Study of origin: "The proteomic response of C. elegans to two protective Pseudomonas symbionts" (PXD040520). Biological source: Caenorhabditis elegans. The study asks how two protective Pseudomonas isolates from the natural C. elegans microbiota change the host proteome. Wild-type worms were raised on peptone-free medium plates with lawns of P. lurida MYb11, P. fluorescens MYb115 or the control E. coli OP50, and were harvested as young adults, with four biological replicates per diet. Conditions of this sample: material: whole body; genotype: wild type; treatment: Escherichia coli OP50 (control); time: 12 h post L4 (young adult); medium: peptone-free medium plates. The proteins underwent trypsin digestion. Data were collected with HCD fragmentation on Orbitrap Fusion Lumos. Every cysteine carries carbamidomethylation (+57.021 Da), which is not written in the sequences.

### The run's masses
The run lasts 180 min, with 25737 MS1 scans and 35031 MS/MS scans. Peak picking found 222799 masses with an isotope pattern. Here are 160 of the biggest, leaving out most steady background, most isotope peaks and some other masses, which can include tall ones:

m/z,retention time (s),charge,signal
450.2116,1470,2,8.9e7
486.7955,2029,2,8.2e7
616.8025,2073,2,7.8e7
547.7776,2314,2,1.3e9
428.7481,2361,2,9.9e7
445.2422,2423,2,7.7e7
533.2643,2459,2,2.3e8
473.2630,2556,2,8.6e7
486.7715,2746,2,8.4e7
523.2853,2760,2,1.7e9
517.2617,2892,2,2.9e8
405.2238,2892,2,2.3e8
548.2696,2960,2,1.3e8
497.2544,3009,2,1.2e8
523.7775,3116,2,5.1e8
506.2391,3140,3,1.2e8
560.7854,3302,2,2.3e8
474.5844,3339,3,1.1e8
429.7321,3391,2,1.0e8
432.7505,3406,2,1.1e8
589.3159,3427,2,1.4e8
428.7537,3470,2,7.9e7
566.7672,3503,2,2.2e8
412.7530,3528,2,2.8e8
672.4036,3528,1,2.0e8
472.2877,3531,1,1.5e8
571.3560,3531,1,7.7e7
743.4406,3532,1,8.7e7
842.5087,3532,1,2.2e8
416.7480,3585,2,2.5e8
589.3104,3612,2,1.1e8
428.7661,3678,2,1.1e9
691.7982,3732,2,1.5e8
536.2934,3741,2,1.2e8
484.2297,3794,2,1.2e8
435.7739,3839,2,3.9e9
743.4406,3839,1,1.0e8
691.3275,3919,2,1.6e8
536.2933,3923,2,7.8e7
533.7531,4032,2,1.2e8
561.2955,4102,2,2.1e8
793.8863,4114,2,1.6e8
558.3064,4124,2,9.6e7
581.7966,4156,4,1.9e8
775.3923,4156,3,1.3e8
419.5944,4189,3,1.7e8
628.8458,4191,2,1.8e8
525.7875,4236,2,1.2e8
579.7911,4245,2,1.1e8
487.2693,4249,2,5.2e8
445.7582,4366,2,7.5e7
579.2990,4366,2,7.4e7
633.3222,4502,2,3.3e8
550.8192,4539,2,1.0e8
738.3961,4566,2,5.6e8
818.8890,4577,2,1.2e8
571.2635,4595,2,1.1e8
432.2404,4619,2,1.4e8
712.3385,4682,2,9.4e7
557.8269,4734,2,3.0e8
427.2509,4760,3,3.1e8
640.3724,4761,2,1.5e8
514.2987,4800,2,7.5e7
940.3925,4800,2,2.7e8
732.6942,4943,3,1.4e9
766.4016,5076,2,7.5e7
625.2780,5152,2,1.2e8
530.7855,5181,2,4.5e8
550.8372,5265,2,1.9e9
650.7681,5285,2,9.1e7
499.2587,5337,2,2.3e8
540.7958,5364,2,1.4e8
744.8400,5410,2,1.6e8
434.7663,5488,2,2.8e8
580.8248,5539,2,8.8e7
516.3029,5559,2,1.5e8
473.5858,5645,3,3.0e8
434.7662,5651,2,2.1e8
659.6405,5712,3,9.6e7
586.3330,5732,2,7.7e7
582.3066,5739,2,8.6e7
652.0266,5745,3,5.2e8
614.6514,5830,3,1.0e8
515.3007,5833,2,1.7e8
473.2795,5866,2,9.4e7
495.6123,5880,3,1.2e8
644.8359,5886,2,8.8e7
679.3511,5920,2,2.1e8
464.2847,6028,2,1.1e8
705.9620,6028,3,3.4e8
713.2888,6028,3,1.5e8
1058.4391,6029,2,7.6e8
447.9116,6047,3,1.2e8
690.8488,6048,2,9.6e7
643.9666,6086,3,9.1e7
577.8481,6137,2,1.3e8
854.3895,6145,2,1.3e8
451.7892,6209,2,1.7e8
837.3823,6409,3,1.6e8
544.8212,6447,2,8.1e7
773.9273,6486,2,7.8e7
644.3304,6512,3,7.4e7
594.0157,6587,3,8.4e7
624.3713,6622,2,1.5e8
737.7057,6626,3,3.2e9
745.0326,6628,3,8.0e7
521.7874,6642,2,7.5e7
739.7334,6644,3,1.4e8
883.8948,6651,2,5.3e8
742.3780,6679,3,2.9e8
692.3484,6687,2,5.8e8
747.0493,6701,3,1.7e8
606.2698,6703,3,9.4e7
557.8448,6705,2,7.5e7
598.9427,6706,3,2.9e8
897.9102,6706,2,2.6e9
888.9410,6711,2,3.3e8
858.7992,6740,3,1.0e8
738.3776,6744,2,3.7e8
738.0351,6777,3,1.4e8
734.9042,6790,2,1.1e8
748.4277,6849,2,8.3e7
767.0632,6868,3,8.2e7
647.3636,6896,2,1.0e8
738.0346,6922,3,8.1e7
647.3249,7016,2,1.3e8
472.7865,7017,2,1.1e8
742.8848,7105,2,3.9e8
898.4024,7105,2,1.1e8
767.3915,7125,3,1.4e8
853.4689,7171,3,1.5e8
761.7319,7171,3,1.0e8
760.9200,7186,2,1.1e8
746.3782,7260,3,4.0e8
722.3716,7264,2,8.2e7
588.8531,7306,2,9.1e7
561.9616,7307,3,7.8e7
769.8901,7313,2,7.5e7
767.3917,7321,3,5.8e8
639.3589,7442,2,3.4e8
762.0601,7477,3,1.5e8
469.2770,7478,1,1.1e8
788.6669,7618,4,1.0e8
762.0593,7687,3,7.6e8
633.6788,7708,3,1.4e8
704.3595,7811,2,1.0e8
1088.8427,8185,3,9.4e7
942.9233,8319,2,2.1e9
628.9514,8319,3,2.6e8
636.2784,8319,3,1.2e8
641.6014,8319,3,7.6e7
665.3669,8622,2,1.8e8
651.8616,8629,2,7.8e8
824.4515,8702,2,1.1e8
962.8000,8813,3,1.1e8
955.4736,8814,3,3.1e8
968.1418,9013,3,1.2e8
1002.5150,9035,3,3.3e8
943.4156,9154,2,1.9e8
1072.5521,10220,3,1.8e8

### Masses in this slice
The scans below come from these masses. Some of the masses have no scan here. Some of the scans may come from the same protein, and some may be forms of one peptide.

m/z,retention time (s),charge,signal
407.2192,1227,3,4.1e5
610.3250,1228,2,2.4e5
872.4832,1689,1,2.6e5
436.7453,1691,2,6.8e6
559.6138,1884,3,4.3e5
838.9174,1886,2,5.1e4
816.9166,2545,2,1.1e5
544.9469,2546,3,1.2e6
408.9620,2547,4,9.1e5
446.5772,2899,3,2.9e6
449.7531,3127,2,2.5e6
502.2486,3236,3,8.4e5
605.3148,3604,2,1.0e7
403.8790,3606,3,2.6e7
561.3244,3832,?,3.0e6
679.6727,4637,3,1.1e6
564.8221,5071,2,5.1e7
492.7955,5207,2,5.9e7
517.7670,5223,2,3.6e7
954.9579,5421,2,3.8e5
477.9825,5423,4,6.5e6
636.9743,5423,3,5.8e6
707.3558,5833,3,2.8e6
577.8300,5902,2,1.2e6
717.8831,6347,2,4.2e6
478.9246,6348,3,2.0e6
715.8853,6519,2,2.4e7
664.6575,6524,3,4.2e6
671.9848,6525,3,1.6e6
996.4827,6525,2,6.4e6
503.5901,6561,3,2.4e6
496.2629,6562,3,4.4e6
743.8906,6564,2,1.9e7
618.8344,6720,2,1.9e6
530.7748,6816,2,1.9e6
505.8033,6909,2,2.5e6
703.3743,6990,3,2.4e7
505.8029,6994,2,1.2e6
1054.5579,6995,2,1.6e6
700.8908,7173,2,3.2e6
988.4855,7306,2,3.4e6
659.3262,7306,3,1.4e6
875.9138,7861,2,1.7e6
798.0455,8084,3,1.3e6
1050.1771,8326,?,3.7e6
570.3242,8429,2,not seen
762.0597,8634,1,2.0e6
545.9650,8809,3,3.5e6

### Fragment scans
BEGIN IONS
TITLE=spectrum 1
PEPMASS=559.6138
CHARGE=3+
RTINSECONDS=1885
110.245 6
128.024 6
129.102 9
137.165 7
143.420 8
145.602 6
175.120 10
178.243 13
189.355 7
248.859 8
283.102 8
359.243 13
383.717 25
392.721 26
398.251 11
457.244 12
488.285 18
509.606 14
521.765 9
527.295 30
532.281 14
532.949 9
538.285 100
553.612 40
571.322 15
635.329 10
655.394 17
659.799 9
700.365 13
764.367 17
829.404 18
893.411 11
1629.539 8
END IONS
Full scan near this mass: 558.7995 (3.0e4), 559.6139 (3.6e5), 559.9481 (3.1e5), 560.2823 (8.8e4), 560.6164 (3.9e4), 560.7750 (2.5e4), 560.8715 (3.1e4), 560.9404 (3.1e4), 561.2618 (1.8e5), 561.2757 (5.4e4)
Peak assignments: y1 175.120 | y3 359.243 | b6-H2O^2 383.717 | b6^2 392.721 | b3 398.251 | b7^2 457.244 | y4 488.285 | b8^2 521.765 | b4 527.295 | parent-CH4SO^3 538.285 | parent-H2O^3 553.612 | y5-CH4SO 571.322 | y5 635.329 | b5 655.394 | b10^2 659.799 | y6-CH4SO 700.365 | y6 764.367 | y7-CH4SO 829.404 | y7 893.411
What it could be:
* RLQEKEEEM[Oxidation]EALR 99%

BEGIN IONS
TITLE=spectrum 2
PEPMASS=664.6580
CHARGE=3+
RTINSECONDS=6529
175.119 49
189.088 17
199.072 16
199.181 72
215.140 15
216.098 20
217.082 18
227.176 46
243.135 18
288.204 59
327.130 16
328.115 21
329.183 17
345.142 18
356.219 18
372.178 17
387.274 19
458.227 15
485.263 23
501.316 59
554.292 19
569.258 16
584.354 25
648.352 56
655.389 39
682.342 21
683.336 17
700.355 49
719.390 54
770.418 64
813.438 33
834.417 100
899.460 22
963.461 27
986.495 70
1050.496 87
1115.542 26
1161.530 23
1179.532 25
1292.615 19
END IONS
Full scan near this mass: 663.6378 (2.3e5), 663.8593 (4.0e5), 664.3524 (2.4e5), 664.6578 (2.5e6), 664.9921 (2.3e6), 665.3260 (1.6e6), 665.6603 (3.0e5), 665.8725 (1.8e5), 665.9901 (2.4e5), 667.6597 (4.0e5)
Peak assignments: y1 175.119 | int ES-CO 189.088 | int ES-H2O 199.072 | a2 199.181 | int LE-CO 215.140 | int SQ 216.098 | int ES 217.082 | b2 227.176 | int LE 243.135 | y2 288.204 | int ESQ-H2O 327.130 | int SQL 329.183 | int ESQ 345.142 | b3 356.219 | int LEE 372.178 | y3 387.274 | int ESQL 458.227 | b4 485.263 | y4 501.316 | y5-CH4SO 584.354 | y5 648.352 | y6-CH4SO 655.389 | b6-H2O 682.342 | b6 700.355 | y6 719.390 | y7-CH4SO 770.418 | b7 813.438 | y7 834.417 | y8-CH4SO 899.460 | y8 963.461 | y9-CH4SO 986.495 | y9 1050.496 | y10-CH4SO 1115.542 | y10-H2O 1161.530 | y10 1179.532 | y11 1292.615
What it could be:
* LLEESQLESEDAM[Oxidation]NVLR 99%

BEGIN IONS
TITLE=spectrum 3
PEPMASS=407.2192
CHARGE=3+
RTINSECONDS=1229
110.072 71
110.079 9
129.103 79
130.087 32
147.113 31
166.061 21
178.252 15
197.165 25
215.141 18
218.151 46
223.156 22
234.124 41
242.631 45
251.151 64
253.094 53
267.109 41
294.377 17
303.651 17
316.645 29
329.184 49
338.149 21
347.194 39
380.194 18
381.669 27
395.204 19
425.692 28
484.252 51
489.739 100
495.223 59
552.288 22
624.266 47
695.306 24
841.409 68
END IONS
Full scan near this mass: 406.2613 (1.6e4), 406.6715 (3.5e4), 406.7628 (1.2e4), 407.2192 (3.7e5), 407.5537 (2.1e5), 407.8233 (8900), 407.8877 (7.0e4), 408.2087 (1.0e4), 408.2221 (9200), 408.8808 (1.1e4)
Peak assignments: immonium H 110.072 | y1-H2O 129.103 | y1-NH3 130.087 | y1 147.113 | y2 218.151 | int LH-CO 223.156 | y4^2 242.631 | int LH 251.151 | int HD 253.094 | int HE 267.109 | b5-NH3^2 303.651 | y3-H2O 329.184 | int HEA 338.149 | y3 347.194 | int ELH 380.194 | y4 484.252 | y8^2 489.739 | int LHDE 495.223 | y7 841.409
What it could be:
* KLHDELHEAK 99%

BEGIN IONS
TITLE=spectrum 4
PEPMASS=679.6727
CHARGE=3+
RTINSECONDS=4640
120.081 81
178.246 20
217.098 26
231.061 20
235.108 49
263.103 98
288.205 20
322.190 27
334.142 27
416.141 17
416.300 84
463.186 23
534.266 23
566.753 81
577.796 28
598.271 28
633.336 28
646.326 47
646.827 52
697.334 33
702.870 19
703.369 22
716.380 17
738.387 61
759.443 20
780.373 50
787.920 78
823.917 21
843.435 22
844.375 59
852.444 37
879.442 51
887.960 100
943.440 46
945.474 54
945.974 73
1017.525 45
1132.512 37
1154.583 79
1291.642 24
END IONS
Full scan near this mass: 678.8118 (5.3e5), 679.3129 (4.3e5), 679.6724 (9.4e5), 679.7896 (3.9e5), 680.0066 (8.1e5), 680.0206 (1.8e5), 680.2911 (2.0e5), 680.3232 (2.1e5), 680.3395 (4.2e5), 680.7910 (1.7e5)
Peak assignments: immonium F 120.081 | a2 235.108 | b2 263.103 | int ALH 322.190 | b3 334.142 | y3 416.300 | b4 463.186 | y9^2 577.796 | y10^2 646.326 | y10^2 isotope 646.827 | y11^2 702.870 | y11^2 isotope 703.369 | y12^2 738.387 | y6 759.443 | y13^2 787.920 | y14-H2O^2 843.435 | y14^2 852.444 | y15-NH3^2 879.442 | y15^2 887.960 | y16^2 945.474 | y16^2 isotope 945.974 | y8 1017.525 | y9 1154.583 | y10 1291.642
What it could be:
* FDAEVALHHEEVEDLRK 99%

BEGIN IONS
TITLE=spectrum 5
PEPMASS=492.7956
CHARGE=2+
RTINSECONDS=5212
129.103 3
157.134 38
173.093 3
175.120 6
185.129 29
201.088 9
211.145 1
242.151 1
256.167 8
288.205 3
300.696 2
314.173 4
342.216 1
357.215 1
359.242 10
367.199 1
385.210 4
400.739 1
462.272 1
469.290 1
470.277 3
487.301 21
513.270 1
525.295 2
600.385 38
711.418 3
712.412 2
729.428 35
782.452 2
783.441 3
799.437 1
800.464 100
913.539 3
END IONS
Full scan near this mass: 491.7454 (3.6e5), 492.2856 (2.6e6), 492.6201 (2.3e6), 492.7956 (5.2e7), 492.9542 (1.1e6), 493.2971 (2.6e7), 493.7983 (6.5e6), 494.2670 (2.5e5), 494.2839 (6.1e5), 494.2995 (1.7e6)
Peak assignments: a2 157.134 | int AE-CO 173.093 | y1 175.120 | b2 185.129 | int AE 201.088 | int LQ 242.151 | b3 256.167 | y2 288.205 | y5^2 300.696 | int LAE 314.173 | y3-NH3 342.216 | a4 357.215 | y3 359.242 | b4-H2O 367.199 | b4 385.210 | y7^2 400.739 | y4-H2O 469.290 | y4-NH3 470.277 | y4 487.301 | y5 600.385 | y6-H2O 711.418 | y6 729.428 | y7-H2O 782.452 | y7-NH3 783.441 | y7 800.464
What it could be:
* ALAELQALR 99%

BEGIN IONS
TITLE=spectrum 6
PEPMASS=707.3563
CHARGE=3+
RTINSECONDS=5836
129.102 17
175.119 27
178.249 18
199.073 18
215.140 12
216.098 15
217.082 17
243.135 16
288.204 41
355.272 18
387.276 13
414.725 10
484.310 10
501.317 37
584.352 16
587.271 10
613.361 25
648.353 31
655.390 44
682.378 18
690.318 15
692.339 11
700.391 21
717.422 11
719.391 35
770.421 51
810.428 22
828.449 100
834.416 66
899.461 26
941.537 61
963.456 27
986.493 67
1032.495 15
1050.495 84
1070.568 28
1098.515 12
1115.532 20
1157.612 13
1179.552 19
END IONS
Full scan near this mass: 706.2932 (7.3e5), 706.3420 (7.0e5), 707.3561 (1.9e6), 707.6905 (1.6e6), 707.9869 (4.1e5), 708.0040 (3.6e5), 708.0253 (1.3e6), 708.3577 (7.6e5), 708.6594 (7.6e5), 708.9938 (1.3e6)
Against scan 2, the neutral mass is about 128.09 Da heavier. The peaks in common include scan 2's y2, y3, y4, y5, y6, y7, y8 and y9. Shifted by that mass: scan 2's b2 to 355.272 (b3 here), b3 to 484.310 (b4 here), b4 to 613.361 (b5 here), b6 to 828.449 (b7 here), b7 to 941.537 (b8 here).
Peak assignments: y1 175.119 | int ES-H2O 199.073 | int LE-CO 215.140 | int SQ 216.098 | int ES 217.082 | int LE 243.135 | y2 288.204 | b3 355.272 | y3 387.276 | b7^2 414.725 | b4 484.310 | y4 501.317 | y5-CH4SO 584.352 | b5 613.361 | y5 648.353 | y6-CH4SO 655.390 | b6-H2O 682.378 | b12-H2O^2 692.339 | b6 700.391 | y6 719.391 | y7-CH4SO 770.421 | b7 828.449 | y7 834.416 | y8-CH4SO 899.461 | b8 941.537 | y8 963.456 | y9-CH4SO 986.493 | y9-H2O 1032.495 | y9 1050.495 | b9 1070.568 | y10-CH4SO 1115.532 | b10 1157.612
What it could be:
* KLLEESQLESEDAM[Oxidation]NVLR 99%

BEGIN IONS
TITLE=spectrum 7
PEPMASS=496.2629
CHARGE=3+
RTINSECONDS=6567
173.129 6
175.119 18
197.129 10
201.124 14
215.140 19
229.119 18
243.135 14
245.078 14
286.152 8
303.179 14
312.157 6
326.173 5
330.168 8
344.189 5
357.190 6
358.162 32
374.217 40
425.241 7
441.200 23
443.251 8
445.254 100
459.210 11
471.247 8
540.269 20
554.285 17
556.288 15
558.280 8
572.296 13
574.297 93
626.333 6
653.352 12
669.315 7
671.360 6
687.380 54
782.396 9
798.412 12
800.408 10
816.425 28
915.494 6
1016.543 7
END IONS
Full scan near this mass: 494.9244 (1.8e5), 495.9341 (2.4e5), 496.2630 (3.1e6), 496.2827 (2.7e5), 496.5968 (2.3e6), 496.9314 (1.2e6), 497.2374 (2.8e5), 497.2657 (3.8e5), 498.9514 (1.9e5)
Peak assignments: y1 175.119 | int IT-H2O 197.129 | a2 201.124 | int IT 215.140 | b2 229.119 | int EI 243.135 | int DE 245.078 | y2-NH3 286.152 | y2 303.179 | a3 330.168 | y3-NH3 357.190 | b3 358.162 | y3 374.217 | a4 443.251 | y4 445.254 | int DEIT 459.210 | b4 471.247 | b5-H2O 554.285 | y5-H2O 556.288 | b5 572.296 | y5 574.297 | b6-H2O 653.352 | b6 671.360 | y6 687.380 | b7-H2O 782.396 | y7-H2O 798.412 | b7 800.408 | y7 816.425 | y8 915.494 | y9 1016.543
What it could be:
* IDEITVELEAAQR 99%

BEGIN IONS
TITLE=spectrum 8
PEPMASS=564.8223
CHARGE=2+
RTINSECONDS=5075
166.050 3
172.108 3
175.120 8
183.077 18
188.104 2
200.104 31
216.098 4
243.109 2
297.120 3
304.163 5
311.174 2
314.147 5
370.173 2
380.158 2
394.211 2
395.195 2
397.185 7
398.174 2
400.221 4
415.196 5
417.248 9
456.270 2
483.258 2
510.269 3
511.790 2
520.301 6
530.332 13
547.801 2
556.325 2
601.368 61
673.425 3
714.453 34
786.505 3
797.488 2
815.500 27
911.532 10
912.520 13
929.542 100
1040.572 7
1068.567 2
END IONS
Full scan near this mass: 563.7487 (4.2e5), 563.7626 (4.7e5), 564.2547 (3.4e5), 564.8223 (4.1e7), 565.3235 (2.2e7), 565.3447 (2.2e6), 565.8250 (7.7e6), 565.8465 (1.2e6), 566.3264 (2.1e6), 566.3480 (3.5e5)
Peak assignments: a2 172.108 | y1 175.120 | b2-NH3 183.077 | int NT-CO 188.104 | b2 200.104 | int NT 216.098 | int QN 243.109 | b3-NH3 297.120 | y2 304.163 | b3 314.147 | b4-H2O 397.185 | y3-NH3 400.221 | b4 415.196 | y3 417.248 | y8-H2O^2 456.270 | b5-H2O 510.269 | y9-H2O^2 520.301 | y4 530.332 | y5 601.368 | y6 714.453 | y7-H2O 797.488 | y7 815.500 | y8-H2O 911.532 | y8-NH3 912.520 | y8 929.542 | y9-NH3 1040.572
What it could be:
* AQNTIALLER 99%

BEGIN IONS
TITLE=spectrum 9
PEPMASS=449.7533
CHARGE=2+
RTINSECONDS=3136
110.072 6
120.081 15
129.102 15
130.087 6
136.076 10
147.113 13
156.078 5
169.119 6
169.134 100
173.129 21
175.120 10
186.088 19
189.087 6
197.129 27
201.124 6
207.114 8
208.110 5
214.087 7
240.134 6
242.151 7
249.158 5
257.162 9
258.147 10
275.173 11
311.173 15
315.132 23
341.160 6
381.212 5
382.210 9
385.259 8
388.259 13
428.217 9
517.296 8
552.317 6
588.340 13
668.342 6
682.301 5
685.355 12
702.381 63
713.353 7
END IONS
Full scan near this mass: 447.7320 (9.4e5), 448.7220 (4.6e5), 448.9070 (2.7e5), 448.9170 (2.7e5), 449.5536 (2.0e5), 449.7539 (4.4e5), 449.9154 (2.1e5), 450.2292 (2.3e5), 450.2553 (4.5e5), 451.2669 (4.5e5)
Peak assignments: y1-H2O 129.102 | y1-NH3 130.087 | y1 147.113 | a2 169.134 | int NA 186.088 | b2 197.129 | int LQ 242.151 | y2-H2O 257.162 | y2-NH3 258.147 | y2 275.173 | b3 311.173 | int NAE 315.132 | b4 382.210 | y3 388.259 | int NAEL 428.217 | y4 517.296 | y5 588.340 | y6-NH3 685.355 | y6 702.381
What it could be:
* [Delta:H(2)C(2)]-AVNAELQK 85%
* something else 15%

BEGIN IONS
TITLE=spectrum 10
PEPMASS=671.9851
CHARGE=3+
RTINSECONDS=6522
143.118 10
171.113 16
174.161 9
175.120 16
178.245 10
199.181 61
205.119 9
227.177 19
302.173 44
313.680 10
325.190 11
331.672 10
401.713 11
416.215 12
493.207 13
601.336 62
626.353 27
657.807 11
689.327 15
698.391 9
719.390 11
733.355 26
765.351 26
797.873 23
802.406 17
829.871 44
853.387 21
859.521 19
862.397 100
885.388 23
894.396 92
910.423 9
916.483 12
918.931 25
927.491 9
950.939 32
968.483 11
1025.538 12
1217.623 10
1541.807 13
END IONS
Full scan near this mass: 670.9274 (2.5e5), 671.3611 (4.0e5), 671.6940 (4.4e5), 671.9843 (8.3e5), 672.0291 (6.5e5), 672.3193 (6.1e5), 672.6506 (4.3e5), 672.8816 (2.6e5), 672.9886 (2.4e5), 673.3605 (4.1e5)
Peak assignments: y1 175.120 | a2 199.181 | b2 227.177 | y11^2 657.807 | y6 719.390 | y13-CH4SO^2 733.355 | y13^2 765.351 | y14-CH4SO^2 797.873 | y14^2 829.871 | y15-CH4SO^2 862.397 | y15-H2O^2 885.388 | y15^2 894.396 | y16^2 950.939
What it could be:
* LLEESQLESEDAM[Oxidation]NVLR with a sodium ion in place of a proton (+21.982 Da); the site is not settled 40%
* something else 60%

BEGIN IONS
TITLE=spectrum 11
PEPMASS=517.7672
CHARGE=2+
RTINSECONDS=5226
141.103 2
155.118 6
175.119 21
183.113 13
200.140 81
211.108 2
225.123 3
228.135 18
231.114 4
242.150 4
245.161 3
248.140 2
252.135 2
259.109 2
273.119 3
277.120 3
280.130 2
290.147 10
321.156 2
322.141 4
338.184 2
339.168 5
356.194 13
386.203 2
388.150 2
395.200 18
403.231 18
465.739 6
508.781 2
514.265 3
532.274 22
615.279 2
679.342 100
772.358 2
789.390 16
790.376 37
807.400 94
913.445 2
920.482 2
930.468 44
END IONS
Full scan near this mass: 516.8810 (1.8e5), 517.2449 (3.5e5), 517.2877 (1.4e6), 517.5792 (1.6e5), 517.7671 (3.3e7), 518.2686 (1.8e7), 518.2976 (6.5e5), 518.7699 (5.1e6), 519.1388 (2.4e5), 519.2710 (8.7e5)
Peak assignments: y1 175.119 | a2 200.140 | b2-NH3 211.108 | b2 228.135 | int LQ 242.150 | int FE-H2O 259.109 | y2-NH3 273.119 | int FE 277.120 | y2 290.147 | b3-H2O 338.184 | b3-NH3 339.168 | b3 356.194 | y3-NH3 386.203 | y6-H2O^2 395.200 | y3 403.231 | y4-H2O 514.265 | y4 532.274 | b5-NH3 615.279 | y5 679.342 | y6-H2O 789.390 | y6-NH3 790.376 | y6 807.400 | y7 920.482
What it could be:
* NLQFEIDR 99%

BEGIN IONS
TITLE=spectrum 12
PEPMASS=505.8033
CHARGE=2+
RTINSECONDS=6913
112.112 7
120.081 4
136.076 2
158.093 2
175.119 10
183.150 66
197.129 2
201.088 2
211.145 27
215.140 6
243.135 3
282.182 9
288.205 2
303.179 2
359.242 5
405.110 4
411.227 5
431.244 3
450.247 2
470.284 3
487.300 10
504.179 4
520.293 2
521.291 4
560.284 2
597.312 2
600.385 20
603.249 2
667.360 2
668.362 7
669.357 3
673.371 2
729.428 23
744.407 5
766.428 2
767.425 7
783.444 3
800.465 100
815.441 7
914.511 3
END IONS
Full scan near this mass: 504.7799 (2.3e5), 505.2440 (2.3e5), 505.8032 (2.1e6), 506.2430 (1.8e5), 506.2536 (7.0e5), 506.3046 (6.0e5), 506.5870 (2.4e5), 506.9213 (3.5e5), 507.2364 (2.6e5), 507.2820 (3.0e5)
Relative to scan 5, the neutral mass is about 26.02 Da heavier. Shared peaks include that scan's y1, y2, y3, y4, y5, y6 and y7. Shifted by that mass: scan 5's b2 to 211.145, b3 to 282.182, b4 to 411.227.
Peak assignments: y1-NH3 158.093 | y1 175.119 | a2 183.150 | int AE 201.088 | b2 211.145 | int EL-CO 215.140 | int EL 243.135 | b3 282.182 | y2 288.205 | y3 359.242 | b4 411.227 | y4 487.300 | y5 600.385 | y6 729.428 | y7-NH3 783.444 | y7 800.465
What it could be:
* [Delta:H(2)C(2)]-ALAELQALR 70%
* something else 30%

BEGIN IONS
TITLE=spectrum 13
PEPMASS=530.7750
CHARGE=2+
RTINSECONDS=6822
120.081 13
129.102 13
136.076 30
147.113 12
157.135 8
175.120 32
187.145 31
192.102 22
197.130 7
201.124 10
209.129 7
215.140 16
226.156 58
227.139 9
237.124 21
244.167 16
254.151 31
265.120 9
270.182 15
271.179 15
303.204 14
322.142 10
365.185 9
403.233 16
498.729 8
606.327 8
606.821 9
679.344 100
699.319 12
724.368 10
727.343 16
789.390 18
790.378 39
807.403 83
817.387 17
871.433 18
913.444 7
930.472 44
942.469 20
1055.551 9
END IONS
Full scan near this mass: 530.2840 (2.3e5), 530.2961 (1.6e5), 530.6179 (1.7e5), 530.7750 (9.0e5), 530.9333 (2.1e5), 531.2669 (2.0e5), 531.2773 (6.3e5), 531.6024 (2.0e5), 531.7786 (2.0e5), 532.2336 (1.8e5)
Relative to scan 11, this peptide measures about 26.02 Da heavier. The peaks in common include that scan's y1, y3, y5 and y6. Shifted by that mass: that scan's b2 to 254.151.
Peak assignments: immonium F 120.081 | y1 175.120 | a2 226.156 | b2-NH3 237.124 | b2 254.151 | b3-NH3 365.185 | y3 403.233 | y5 679.344 | y6-H2O 789.390 | y6-NH3 790.378 | y6 807.403
What it could be:
* [Delta:H(2)C(2)]-NLQFEIDR 50%
* something else 50%

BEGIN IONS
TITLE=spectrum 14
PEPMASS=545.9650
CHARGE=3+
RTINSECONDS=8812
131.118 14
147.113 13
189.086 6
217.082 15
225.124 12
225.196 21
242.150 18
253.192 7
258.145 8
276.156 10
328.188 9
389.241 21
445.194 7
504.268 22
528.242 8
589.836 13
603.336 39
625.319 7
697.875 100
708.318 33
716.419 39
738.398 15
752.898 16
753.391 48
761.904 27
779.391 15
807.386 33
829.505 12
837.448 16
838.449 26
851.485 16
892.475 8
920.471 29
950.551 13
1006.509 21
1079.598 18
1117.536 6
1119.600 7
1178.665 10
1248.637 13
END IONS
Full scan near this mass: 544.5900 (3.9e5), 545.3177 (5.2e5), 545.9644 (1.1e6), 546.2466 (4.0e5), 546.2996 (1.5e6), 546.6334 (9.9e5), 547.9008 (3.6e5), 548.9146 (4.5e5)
Peak assignments: y1 147.113 | int SE-CO 189.086 | int SE 217.082 | b2-NH3 225.124 | b2 242.150 | y2-H2O 258.145 | y2 276.156 | int IVD 328.188 | y3 389.241 | y4 504.268 | y10^2 589.836 | y5 603.336 | y12^2 697.875 | b6 708.318 | y6 716.419 | y13-H2O^2 752.898 | y13-NH3^2 753.391 | y13^2 761.904 | a7 779.391 | b7 807.386 | y7 829.505 | a8 892.475 | b8 920.471 | y9 1079.598 | y10 1178.665
What it could be:
* LQSEVEVLIVDLEK with a sodium ion in place of a proton (+21.982 Da) (unlocalised) 90%

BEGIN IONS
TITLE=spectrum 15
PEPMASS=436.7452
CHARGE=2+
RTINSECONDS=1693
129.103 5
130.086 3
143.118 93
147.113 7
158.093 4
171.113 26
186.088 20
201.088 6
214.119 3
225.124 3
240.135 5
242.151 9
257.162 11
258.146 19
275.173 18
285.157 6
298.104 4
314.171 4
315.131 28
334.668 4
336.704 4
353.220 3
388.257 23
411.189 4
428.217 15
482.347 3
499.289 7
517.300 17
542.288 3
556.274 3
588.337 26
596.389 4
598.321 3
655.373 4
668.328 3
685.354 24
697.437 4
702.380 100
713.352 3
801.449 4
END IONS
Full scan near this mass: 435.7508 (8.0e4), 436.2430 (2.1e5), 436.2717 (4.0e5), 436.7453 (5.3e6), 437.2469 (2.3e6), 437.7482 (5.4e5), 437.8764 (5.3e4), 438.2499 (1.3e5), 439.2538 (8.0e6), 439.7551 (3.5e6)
Compared with scan 9, this peptide measures about 26.02 Da lighter. Shared peaks include scan 9's y1, y2, y3, y4, y5 and y6. Moved by the same mass: that scan's b2 to 171.113, b3 to 285.157.
Peak assignments: y1-H2O 129.103 | y1-NH3 130.086 | a2 143.118 | y1 147.113 | int NA-CO 158.093 | b2 171.113 | int NA 186.088 | int AE 201.088 | int VN 214.119 | int LQ 242.151 | a3 257.162 | y2-NH3 258.146 | y2 275.173 | b3 285.157 | int AEL 314.171 | int NAE 315.131 | y3 388.257 | int NAEL 428.217 | y4-H2O 499.289 | y4 517.300 | y5 588.337 | b6 598.321 | y6-NH3 685.354 | y6 702.380 | y7 801.449
What it could be:
* AVNAELQK 99%

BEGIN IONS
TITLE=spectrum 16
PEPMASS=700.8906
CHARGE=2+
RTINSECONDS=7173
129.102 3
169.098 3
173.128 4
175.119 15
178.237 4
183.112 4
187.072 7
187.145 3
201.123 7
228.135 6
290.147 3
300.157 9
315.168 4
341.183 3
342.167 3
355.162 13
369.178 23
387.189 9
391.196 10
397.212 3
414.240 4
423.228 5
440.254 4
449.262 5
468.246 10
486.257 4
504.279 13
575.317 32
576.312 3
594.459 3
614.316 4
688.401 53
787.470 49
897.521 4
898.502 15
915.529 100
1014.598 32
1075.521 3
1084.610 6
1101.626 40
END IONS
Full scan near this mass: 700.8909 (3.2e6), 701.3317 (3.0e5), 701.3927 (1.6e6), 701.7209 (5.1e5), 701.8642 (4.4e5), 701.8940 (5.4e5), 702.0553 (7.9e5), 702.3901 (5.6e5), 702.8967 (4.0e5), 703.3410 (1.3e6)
Peak assignments: int LS-CO 173.128 | y1 175.119 | int LS-H2O 183.112 | b2 187.072 | int LS 201.123 | int VQ 228.135 | y2 290.147 | b3 300.157 | int SVQ 315.168 | b4-H2O 369.178 | b4 387.189 | y3 391.196 | y8-H2O^2 449.262 | b5-H2O 468.246 | b5 486.257 | y4 504.279 | y5 575.317 | b6 614.316 | y6 688.401 | y7 787.470 | y8-NH3 898.502 | y8 915.529 | y9 1014.598 | y10-NH3 1084.610 | y10 1101.626
What it could be:
* ADLSVQVIALTDR 99%

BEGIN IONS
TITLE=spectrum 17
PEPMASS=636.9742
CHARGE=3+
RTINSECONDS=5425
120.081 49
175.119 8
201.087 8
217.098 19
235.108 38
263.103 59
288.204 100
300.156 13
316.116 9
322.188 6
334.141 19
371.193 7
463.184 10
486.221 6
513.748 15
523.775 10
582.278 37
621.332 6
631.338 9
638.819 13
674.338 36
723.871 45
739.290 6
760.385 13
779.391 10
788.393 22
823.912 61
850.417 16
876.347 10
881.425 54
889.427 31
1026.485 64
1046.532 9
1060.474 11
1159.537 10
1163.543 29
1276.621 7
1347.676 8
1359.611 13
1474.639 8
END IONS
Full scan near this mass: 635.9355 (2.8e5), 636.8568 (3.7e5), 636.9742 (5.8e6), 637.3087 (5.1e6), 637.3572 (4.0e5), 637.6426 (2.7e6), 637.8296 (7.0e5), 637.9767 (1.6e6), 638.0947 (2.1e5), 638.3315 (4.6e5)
Relative to scan 4, this peptide measures about 128.10 Da lighter. Shared peaks include scan 4's b2, b3 and b4. Shifted by that mass, divided by the ion's charge: that scan's y3 to 288.204 (y2 here), y6 to 631.338 (y5 here), y8 to 889.427 (y7 here), y9 to 1026.485 (y8 here), y9^2 to 513.748 (y8^2 here).
Peak assignments: immonium F 120.081 | y1 175.119 | int AE 201.087 | a2 235.108 | b2 263.103 | y2 288.204 | int AEV 300.156 | int DAE 316.116 | int ALH 322.188 | b3 334.141 | int AEVA 371.193 | b4 463.184 | y8^2 513.748 | y9^2 582.278 | y5 631.338 | y10^2 638.819 | y11^2 674.338 | y12^2 723.871 | y6 760.385 | y13-H2O^2 779.391 | y13^2 788.393 | y14^2 823.912 | y15^2 881.425 | y7 889.427 | y8 1026.485 | y9 1163.543 | y10 1276.621 | y11 1347.676
What it could be:
* FDAEVALHHEEVEDLR 99%

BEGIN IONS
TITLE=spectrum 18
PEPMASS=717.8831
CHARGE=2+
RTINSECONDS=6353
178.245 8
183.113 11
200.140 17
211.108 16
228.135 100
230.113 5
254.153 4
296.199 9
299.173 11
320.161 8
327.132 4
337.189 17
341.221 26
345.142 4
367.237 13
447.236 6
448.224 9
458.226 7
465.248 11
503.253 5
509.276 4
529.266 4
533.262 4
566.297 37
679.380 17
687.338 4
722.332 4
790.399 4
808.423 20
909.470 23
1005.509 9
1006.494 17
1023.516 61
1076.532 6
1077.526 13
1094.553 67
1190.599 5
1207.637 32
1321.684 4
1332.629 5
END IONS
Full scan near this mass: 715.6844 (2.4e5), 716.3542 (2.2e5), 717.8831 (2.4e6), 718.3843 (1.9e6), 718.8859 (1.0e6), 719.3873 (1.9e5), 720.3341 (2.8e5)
Peak assignments: a2 200.140 | b2-NH3 211.108 | b2 228.135 | int TQ 230.113 | int NLA 299.173 | y2-NH3 320.161 | int NTE-H2O 327.132 | y2 337.189 | b3 341.221 | int NTE 345.142 | y3-H2O 447.236 | y3-NH3 448.224 | int NTEI 458.226 | y3 465.248 | y8-H2O^2 503.253 | b5-NH3 509.276 | y4 566.297 | y5 679.380 | y6 808.423 | y7 909.470 | y8-H2O 1005.509 | y8-NH3 1006.494 | y8 1023.516 | y9-H2O 1076.532 | y9-NH3 1077.526 | y9 1094.553 | y10 1207.637 | y11 1321.684
What it could be:
* LNLANTEITQW[Trp->Kynurenin]K 90%

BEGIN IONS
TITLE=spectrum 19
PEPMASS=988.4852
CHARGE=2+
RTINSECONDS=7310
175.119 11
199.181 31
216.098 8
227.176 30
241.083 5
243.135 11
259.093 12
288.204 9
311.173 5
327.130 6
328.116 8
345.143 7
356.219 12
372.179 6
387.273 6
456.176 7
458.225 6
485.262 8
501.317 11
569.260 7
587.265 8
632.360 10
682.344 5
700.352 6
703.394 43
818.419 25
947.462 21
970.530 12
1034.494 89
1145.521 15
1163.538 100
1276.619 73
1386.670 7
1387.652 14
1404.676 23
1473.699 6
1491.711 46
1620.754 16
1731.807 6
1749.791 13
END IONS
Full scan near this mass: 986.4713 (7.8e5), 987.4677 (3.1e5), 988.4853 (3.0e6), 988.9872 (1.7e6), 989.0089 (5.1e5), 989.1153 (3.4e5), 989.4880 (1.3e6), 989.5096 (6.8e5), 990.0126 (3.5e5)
Relative to scan 2, the neutral mass is about 16.00 Da lighter. Recurring here: that scan's b2, b3, b4, b6, y1, y2, y3 and y4. Moved by the same mass: that scan's y5 to 632.360, y6 to 703.394, y7 to 818.419, y8 to 947.462, y9 to 1034.494.
Peak assignments: y1 175.119 | a2 199.181 | int SQ 216.098 | b2 227.176 | int EE-H2O 241.083 | int LE 243.135 | int EE 259.093 | y2 288.204 | int ESQ-H2O 327.130 | int ESQ 345.143 | b3 356.219 | int LEE 372.179 | y3 387.273 | int ESQL 458.225 | b4 485.262 | y4 501.317 | y5 632.360 | b6-H2O 682.344 | b6 700.352 | y6 703.394 | y7 818.419 | y8 947.462 | y9 1034.494 | y10-H2O 1145.521 | y10 1163.538 | y11 1276.619 | y12-H2O 1386.670 | y12-NH3 1387.652 | y12 1404.676 | y13-H2O 1473.699 | y13 1491.711 | y14 1620.754 | y15 1749.791
What it could be:
* LLEESQLESEDAMNVLR 99%

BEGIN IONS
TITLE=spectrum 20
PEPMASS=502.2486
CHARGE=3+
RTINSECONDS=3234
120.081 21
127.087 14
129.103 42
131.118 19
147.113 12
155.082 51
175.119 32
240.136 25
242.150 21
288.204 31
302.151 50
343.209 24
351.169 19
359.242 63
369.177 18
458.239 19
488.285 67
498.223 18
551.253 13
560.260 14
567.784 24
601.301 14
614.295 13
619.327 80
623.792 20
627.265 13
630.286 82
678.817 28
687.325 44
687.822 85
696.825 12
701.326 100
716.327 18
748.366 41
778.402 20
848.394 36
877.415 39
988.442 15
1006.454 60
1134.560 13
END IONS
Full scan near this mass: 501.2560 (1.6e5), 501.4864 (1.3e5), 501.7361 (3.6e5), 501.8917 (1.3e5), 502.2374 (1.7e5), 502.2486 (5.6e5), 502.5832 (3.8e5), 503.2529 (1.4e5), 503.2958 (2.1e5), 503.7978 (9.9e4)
Compared with scan 1, this peptide measures about 172.10 Da lighter. Recurring here: that scan's y1, y3 and y4.
Peak assignments: y1 175.119 | b2 242.150 | y2 288.204 | y3 359.242 | y4 488.285 | y9^2 567.784 | y5 619.327 | y10-NH3^2 623.792 | y11-H2O^2 687.325 | y11-NH3^2 687.822 | y6 748.366 | y7 877.415 | y8-H2O 988.442 | y8 1006.454 | y9 1134.560
What it could be:
* LQEKEEEMEALR 99%

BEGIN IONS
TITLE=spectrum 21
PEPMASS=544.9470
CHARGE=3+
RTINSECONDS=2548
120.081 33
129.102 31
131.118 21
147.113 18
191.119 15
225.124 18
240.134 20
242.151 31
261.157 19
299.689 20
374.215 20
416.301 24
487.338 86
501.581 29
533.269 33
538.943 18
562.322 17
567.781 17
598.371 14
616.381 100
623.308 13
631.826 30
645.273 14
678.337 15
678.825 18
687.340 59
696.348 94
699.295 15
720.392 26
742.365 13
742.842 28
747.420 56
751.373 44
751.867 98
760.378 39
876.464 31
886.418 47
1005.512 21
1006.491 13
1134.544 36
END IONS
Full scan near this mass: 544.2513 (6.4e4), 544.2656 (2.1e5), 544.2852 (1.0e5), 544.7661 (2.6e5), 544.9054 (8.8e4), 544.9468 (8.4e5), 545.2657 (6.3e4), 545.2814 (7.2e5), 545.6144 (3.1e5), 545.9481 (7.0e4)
Against scan 20, the neutral mass is about 128.10 Da heavier. The peaks in common include that scan's b2. Shifted by that mass: that scan's y2 to 416.301 (y3 here), y3 to 487.338 (y4 here), y4 to 616.381 (y5 here), y5 to 747.420 (y6 here), y6 to 876.464 (y7 here).
Peak assignments: y1-H2O 129.102 | y1 147.113 | b2-NH3 225.124 | b2 242.151 | y5-H2O^2 299.689 | y6^2 374.215 | y3 416.301 | y4 487.338 | parent-H2O^3 538.943 | y9^2 567.781 | y5-H2O 598.371 | y5 616.381 | y10-NH3^2 623.308 | y10^2 631.826 | y11-H2O^2 687.340 | y11^2 696.348 | y6 747.420 | y12-H2O^2 751.373 | y12-NH3^2 751.867 | y12^2 760.378 | y7 876.464 | b7 886.418 | y8 1005.512 | y9 1134.544
What it could be:
* LQEKEEEMEALRK 99%

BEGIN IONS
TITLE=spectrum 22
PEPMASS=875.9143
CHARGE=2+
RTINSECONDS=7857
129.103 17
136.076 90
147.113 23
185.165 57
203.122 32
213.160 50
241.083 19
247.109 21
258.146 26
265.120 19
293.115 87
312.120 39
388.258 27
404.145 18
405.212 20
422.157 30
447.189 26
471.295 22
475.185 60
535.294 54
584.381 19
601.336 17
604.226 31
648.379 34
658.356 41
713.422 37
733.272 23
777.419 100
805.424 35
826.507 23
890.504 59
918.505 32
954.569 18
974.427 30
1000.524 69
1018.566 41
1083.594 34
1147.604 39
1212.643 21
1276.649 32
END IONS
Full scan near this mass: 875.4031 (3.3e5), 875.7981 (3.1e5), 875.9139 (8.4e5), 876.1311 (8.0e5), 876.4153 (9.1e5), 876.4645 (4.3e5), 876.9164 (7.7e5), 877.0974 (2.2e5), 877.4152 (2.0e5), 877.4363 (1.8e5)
Peak assignments: y1-H2O 129.103 | immonium Y 136.076 | y1 147.113 | y2-NH3 258.146 | int EY-CO 265.120 | int EY 293.115 | b3 312.120 | y3 388.258 | int EYE-H2O 404.145 | int EYE 422.157 | a4 447.189 | y4-CH4SO 471.295 | b4 475.185 | y4 535.294 | y5-CH4SO 584.381 | b5 604.226 | y5 648.379 | y6-CH4SO 713.422 | b6 733.272 | y6 777.419 | y7-CH4SO 826.507 | y7 890.504 | y8-CH4SO 954.569 | y8 1018.566 | y9 1147.604 | y10 1276.649
What it could be:
* [Gln->pyro-Glu]-QAEYEEQIEIM[Oxidation]LQK 99%
Further peaks fit a co-eluting peptide: VIIGGDAPPSDDDKTLLLFGPVNSGK/3 at m/z 875.80, with b2 213.160 | y4 405.212 | y6 601.336 | y7 658.356 | y8 805.424 | y9 918.505

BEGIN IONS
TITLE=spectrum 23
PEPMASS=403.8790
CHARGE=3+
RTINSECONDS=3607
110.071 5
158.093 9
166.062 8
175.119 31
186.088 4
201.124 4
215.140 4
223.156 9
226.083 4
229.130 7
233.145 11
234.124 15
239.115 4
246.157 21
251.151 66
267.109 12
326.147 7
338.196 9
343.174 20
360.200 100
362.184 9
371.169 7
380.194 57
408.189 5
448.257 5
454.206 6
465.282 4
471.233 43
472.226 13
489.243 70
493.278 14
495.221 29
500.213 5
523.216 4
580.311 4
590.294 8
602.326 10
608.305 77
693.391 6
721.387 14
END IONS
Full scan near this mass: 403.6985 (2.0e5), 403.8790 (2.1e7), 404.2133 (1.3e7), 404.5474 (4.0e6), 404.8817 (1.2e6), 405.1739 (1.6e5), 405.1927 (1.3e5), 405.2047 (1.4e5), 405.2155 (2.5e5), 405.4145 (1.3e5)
Peak assignments: immonium H 110.071 | y1-NH3 158.093 | y1 175.119 | int NA 186.088 | a2 223.156 | y2-NH3 229.130 | int HE-CO 239.115 | y2 246.157 | b2 251.151 | int HE 267.109 | y3-NH3 343.174 | y3 360.200 | b3-H2O 362.184 | b3 380.194 | a4 465.282 | y4-H2O 471.233 | y4 489.243 | b4 493.278 | int HELD 495.221 | a5 580.311 | b5-H2O 590.294 | y5 602.326 | b5 608.305 | a6 693.391 | b6 721.387
What it could be:
* LHELDLENAR 99%

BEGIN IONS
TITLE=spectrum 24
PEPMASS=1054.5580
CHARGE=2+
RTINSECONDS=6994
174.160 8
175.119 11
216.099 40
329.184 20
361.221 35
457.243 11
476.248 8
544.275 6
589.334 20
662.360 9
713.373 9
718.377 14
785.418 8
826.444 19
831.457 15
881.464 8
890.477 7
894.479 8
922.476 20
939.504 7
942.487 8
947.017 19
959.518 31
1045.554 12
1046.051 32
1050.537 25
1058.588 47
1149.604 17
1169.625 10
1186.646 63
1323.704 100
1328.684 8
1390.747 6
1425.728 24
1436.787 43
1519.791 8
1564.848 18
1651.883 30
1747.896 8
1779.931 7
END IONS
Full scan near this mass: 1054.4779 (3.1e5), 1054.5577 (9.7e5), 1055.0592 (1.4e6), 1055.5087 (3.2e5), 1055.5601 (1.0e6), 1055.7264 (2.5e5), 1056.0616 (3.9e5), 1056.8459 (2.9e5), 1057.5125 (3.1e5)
Peak assignments: y1 175.119 | b2 216.099 | b3 329.184 | y3 361.221 | b4 457.243 | y4 476.248 | b5 544.275 | y5 589.334 | y11^2 662.360 | y6 718.377 | b7 785.418 | y14^2 826.444 | y7 831.457 | y15-H2O^2 881.464 | y15^2 890.477 | a8 894.479 | b8 922.476 | y8-NH3 942.487 | y16^2 947.017 | y8 959.518 | parent-H2O^2 1045.554 | parent-NH3^2 1046.051 | b9 1050.537 | y9 1058.588 | b10 1149.604 | y10-NH3 1169.625 | y10 1186.646 | y11 1323.704 | b12 1390.747 | y12 1436.787 | b13 1519.791 | y13 1564.848 | y14 1651.883 | b15 1747.896 | y15 1779.931
What it could be:
* SQLQSQLHQVQLELDSVR 99%

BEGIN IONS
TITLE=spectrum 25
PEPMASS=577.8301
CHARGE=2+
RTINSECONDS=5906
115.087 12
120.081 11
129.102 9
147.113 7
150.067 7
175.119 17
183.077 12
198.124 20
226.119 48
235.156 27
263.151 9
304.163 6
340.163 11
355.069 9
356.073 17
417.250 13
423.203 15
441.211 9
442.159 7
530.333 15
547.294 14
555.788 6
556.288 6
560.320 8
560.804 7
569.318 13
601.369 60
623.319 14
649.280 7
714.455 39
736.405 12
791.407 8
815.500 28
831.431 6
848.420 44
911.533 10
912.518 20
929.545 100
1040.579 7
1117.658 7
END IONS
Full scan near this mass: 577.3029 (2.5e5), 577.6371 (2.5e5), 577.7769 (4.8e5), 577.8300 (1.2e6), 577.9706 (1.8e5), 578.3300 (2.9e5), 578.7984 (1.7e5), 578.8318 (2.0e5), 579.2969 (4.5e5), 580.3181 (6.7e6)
Against scan 8, this peptide measures about 26.02 Da heavier. The peaks in common include scan 8's y1, y2, y3, y4, y5, y6, y7 and y8. Moved by the same mass: scan 8's b2 to 226.119, b3 to 340.163, b4 to 441.211.
Peak assignments: y1 175.119 | a2 198.124 | b2 226.119 | y2 304.163 | b3 340.163 | y3 417.250 | b4-H2O 423.203 | b4 441.211 | y4 530.333 | parent-NH3^2 569.318 | y5 601.369 | y6 714.455 | y7 815.500 | y8-H2O 911.533 | y8-NH3 912.518 | y8 929.545 | y9-NH3 1040.579
What it could be:
* [Delta:H(2)C(2)]-AQNTIALLER 85%
* something else 15%

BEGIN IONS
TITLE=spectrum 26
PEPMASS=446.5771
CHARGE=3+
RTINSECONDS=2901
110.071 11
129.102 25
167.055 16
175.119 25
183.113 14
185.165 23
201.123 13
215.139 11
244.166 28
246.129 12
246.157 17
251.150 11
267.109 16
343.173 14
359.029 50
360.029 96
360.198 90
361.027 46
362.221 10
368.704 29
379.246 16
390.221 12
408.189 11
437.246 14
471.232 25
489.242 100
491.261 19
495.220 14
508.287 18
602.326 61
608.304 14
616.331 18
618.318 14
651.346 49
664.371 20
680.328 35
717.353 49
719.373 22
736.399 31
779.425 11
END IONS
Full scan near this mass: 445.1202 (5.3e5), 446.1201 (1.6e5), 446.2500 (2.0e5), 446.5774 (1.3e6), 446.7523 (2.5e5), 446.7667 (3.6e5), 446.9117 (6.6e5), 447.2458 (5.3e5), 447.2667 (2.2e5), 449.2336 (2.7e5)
Compared with scan 23, this peptide measures about 128.09 Da heavier. The peaks in common include scan 23's y1, y2, y3, y4 and y5. Moved by the same mass: scan 23's b2 to 379.246 (b3 here), b3 to 508.287 (b4 here), b5 to 736.399 (b6 here).
Peak assignments: immonium H 110.071 | y1 175.119 | y2 246.157 | int LH 251.150 | int HE 267.109 | y3-NH3 343.173 | y3 360.198 | b3-NH3 362.221 | b6^2 368.704 | b3 379.246 | y4-H2O 471.232 | y4 489.242 | b4-NH3 491.261 | int HELD 495.220 | b4 508.287 | y5 602.326 | y6 717.353 | b6-NH3 719.373 | b6 736.399
What it could be:
* KLHELDLENAR 99%

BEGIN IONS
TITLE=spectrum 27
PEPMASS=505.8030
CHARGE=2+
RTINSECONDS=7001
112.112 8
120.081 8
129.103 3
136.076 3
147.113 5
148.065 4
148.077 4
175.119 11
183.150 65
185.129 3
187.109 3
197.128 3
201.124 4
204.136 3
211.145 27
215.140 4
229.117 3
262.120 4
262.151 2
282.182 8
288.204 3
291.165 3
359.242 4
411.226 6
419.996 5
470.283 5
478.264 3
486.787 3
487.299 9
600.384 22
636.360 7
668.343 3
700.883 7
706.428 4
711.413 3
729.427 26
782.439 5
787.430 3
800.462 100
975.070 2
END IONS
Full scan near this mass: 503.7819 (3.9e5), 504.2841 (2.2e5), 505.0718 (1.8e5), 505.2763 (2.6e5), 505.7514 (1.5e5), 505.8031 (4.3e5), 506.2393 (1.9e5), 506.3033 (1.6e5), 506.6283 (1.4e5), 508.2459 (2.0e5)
Relative to scan 5, the neutral mass is about 26.01 Da heavier. Recurring here: scan 5's y1, y2, y3, y4, y5, y6 and y7. Moved by the same mass: scan 5's b2 to 211.145, b3 to 282.182, b4 to 411.226.
Peak assignments: y1 175.119 | a2 183.150 | int LA 185.129 | b2 211.145 | b3 282.182 | y2 288.204 | y3 359.242 | b4 411.226 | y4 487.299 | y5 600.384 | y6-H2O 711.413 | y6 729.427 | y7 800.462
What it could be:
* [Delta:H(2)C(2)]-ALAELQALR 85%
* something else 15%

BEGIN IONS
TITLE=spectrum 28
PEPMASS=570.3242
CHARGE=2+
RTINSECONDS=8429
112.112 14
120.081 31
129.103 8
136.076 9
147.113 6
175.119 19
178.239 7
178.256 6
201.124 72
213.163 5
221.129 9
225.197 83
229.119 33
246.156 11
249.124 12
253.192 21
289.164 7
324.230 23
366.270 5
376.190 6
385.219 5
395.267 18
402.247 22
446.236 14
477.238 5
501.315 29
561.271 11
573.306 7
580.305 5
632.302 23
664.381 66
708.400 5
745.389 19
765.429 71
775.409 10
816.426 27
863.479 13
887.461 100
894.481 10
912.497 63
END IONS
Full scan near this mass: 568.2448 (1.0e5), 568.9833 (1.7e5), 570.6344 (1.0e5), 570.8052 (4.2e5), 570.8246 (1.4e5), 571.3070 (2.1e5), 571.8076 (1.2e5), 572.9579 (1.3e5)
Peak assignments: a1 112.112 | y1 175.119 | a2 225.197 | y2 246.156 | b2 253.192 | b3 324.230 | b4 395.267 | y4 446.236 | y5 561.271 | y6 632.302 | y7 745.389 | y8 816.426 | y9 887.461 | b9 894.481
What it could be:
* [Delta:H(2)C(2)]-LIAALADAEAR 85%
* something else 15%

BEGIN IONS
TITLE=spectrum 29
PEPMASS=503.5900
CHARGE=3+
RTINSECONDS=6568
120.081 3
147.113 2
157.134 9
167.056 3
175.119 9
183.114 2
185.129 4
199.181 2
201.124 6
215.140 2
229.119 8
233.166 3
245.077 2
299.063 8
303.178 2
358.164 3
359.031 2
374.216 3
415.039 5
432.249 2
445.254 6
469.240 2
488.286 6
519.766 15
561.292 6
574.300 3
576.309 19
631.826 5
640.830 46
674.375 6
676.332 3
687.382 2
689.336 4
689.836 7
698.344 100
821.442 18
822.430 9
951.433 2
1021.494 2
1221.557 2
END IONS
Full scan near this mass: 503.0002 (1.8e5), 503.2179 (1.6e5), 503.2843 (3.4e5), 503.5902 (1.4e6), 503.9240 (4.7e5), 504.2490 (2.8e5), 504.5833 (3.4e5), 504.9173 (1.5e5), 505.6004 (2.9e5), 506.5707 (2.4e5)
Against scan 7, this peptide measures about 21.98 Da heavier. Shared peaks include scan 7's b2, b3, y1, y2, y3, y4, y5 and y6.
Peak assignments: y1 175.119 | a2 201.124 | int IT 215.140 | b2 229.119 | int DE 245.077 | y2 303.178 | b3 358.164 | y3 374.216 | y4 445.254 | y8^2 469.240 | y9^2 519.766 | y5 574.300 | y10^2 576.309 | y11-H2O^2 631.826 | y11^2 640.830 | y6 687.382 | y12-H2O^2 689.336 | y12-NH3^2 689.836 | y12^2 698.344 | y9-NH3 1021.494
What it could be:
* IDEITVELEAAQR and a sodium ion in place of a proton (+21.982 Da), position not fixed by the fragments 90%

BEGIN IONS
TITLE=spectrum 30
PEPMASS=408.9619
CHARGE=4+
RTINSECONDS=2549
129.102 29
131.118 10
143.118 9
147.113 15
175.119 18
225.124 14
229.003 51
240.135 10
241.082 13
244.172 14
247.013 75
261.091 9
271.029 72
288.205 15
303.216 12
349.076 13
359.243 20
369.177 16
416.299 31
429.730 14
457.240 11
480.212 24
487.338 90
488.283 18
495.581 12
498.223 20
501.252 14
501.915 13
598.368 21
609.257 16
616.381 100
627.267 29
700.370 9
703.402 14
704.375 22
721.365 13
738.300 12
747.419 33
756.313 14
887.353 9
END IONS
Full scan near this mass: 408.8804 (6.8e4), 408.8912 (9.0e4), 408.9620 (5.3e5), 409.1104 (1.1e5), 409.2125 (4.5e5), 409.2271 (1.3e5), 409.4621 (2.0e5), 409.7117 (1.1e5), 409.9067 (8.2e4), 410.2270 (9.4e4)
The same neutral mass as scan 21, at another charge and at about the same time. Recurring here: scan 21's y1, y3, y4, y5 and y6.
Peak assignments: y1-H2O 129.102 | y1 147.113 | b2-NH3 225.124 | y4^2 244.172 | y2 303.216 | y3 416.299 | y7-H2O^2 429.730 | y4 487.338 | y5-H2O 598.368 | y5 616.381 | y6 747.419
What it could be:
* LQEKEEEMEALRK 99%

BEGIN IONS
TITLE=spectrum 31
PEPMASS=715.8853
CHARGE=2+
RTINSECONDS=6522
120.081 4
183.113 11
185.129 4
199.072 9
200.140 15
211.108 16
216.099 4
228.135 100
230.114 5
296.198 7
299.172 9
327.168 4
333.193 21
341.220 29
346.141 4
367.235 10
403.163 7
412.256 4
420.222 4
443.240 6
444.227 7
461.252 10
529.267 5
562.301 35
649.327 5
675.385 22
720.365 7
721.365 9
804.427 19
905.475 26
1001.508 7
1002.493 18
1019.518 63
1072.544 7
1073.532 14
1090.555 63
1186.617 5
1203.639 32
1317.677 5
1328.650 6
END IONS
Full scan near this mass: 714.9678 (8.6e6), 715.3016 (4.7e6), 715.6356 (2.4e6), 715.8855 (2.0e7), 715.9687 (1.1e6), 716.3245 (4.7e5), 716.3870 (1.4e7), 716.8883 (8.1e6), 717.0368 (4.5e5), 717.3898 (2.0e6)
Relative to scan 18, this peptide measures about 4.00 Da lighter. The peaks in common include that scan's b2 and b3. Moved by the same mass: that scan's y2 to 333.193, y3 to 461.252, y4 to 562.301, y5 to 675.385, y6 to 804.427.
Peak assignments: int LA 185.129 | a2 200.140 | b2-NH3 211.108 | int NT 216.099 | b2 228.135 | int TQ 230.114 | int NLA 299.172 | y2 333.193 | b3 341.220 | b4 412.256 | y3-H2O 443.240 | y3-NH3 444.227 | y3 461.252 | y4 562.301 | y5 675.385 | y6 804.427 | y7 905.475 | y8-H2O 1001.508 | y8-NH3 1002.493 | y8 1019.518 | y9-H2O 1072.544 | y9-NH3 1073.532 | y9 1090.555 | y10-NH3 1186.617 | y10 1203.639 | y11 1317.677
What it could be:
* LNLANTEITQWK 99%

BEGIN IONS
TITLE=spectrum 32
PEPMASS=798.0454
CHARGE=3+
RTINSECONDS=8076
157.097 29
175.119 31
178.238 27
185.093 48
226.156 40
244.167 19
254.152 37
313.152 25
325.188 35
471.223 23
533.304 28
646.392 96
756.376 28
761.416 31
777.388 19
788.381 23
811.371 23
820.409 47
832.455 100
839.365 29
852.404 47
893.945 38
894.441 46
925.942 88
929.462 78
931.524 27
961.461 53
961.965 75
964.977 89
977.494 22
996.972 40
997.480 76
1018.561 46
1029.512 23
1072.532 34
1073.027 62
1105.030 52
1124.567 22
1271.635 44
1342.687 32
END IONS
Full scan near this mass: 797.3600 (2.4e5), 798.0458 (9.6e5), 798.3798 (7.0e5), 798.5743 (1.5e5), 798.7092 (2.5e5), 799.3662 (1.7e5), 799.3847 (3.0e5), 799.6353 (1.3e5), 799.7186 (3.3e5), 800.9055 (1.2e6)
Peak assignments: -
What it could be: no reliable match

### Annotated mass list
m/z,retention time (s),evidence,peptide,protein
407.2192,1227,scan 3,KLHDELHEAK,unc-15
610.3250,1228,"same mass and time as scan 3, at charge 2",KLHDELHEAK,unc-15
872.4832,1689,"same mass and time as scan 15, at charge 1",AVNAELQK,unc-15
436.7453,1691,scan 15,AVNAELQK,unc-15
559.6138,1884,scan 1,RLQEKEEEM[Oxidation]EALR,unc-15
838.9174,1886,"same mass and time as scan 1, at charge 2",RLQEKEEEM[Oxidation]EALR,unc-15
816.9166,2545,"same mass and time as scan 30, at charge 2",LQEKEEEMEALRK,unc-15
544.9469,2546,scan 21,LQEKEEEMEALRK,unc-15
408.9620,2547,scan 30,LQEKEEEMEALRK,unc-15
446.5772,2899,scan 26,KLHELDLENAR,unc-15
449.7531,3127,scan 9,[Delta:H(2)C(2)]-AVNAELQK,unc-15
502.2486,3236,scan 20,LQEKEEEMEALR,unc-15
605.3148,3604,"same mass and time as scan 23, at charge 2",LHELDLENAR,unc-15
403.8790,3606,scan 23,LHELDLENAR,unc-15
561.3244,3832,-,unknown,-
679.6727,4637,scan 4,FDAEVALHHEEVEDLRK,unc-15
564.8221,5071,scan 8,AQNTIALLER,unc-15
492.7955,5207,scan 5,ALAELQALR,unc-15
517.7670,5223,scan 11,NLQFEIDR,unc-15
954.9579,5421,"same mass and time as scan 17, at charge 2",FDAEVALHHEEVEDLR,unc-15
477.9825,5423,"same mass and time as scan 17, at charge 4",FDAEVALHHEEVEDLR,unc-15
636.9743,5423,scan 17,FDAEVALHHEEVEDLR,unc-15
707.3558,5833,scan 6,KLLEESQLESEDAM[Oxidation]NVLR,unc-15
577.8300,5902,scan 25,[Delta:H(2)C(2)]-AQNTIALLER,unc-15
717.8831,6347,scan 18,LNLANTEITQW[Trp->Kynurenin]K,unc-15
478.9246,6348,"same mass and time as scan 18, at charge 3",LNLANTEITQW[Trp->Kynurenin]K,unc-15
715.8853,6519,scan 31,LNLANTEITQWK,unc-15
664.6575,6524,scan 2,LLEESQLESEDAM[Oxidation]NVLR,unc-15
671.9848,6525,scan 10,"LLEESQLESEDAM[Oxidation]NVLR plus a sodium ion in place of a proton (+21.982 Da), site not determined (only a guess)","unc-15, if the peptide is right"
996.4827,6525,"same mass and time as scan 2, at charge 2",LLEESQLESEDAM[Oxidation]NVLR,unc-15
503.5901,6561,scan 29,"IDEITVELEAAQR, carrying a sodium ion in place of a proton (+21.982 Da) at an undetermined site",unc-15
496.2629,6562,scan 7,IDEITVELEAAQR,unc-15
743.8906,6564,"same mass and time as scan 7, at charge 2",IDEITVELEAAQR,unc-15
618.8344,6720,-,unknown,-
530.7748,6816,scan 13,[Delta:H(2)C(2)]-NLQFEIDR (uncertain),"unc-15, if the peptide is right"
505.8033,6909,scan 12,[Delta:H(2)C(2)]-ALAELQALR (uncertain),"unc-15, if the peptide is right"
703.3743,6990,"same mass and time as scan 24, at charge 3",SQLQSQLHQVQLELDSVR,unc-15
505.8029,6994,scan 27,[Delta:H(2)C(2)]-ALAELQALR,unc-15
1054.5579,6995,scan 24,SQLQSQLHQVQLELDSVR,unc-15
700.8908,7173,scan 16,ADLSVQVIALTDR,unc-15
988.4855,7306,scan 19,LLEESQLESEDAMNVLR,unc-15
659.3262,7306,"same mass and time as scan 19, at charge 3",LLEESQLESEDAMNVLR,unc-15
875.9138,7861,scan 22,[Gln->pyro-Glu]-QAEYEEQIEIM[Oxidation]LQK,unc-15
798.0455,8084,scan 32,unknown,-
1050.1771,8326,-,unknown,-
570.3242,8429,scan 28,[Delta:H(2)C(2)]-LIAALADAEAR,unc-15
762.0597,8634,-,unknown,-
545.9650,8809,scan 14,LQSEVEVLIVDLEK with a sodium ion in place of a proton (+21.982 Da) (unlocalised),unc-15

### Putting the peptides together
- Scans 1, 2, 3, 4, 5, 6, 7, 8, 9, 11, 14, 15, 16, 17, 18, 19, 20, 21, 22, 23, 24, 25, 26, 27, 28, 29, 30 and 31: 21 peptides of Paramyosin (unc-15, P10567). These scans cover residues 64-76, 103-120, 254-271, 288-299, 302-318, 324-337, 348-371, 387-399, 403-410, 431-440, 449-459, 488-496 and 502-534 of its 872 residues. Scans 10, 12 and 13 may belong here too.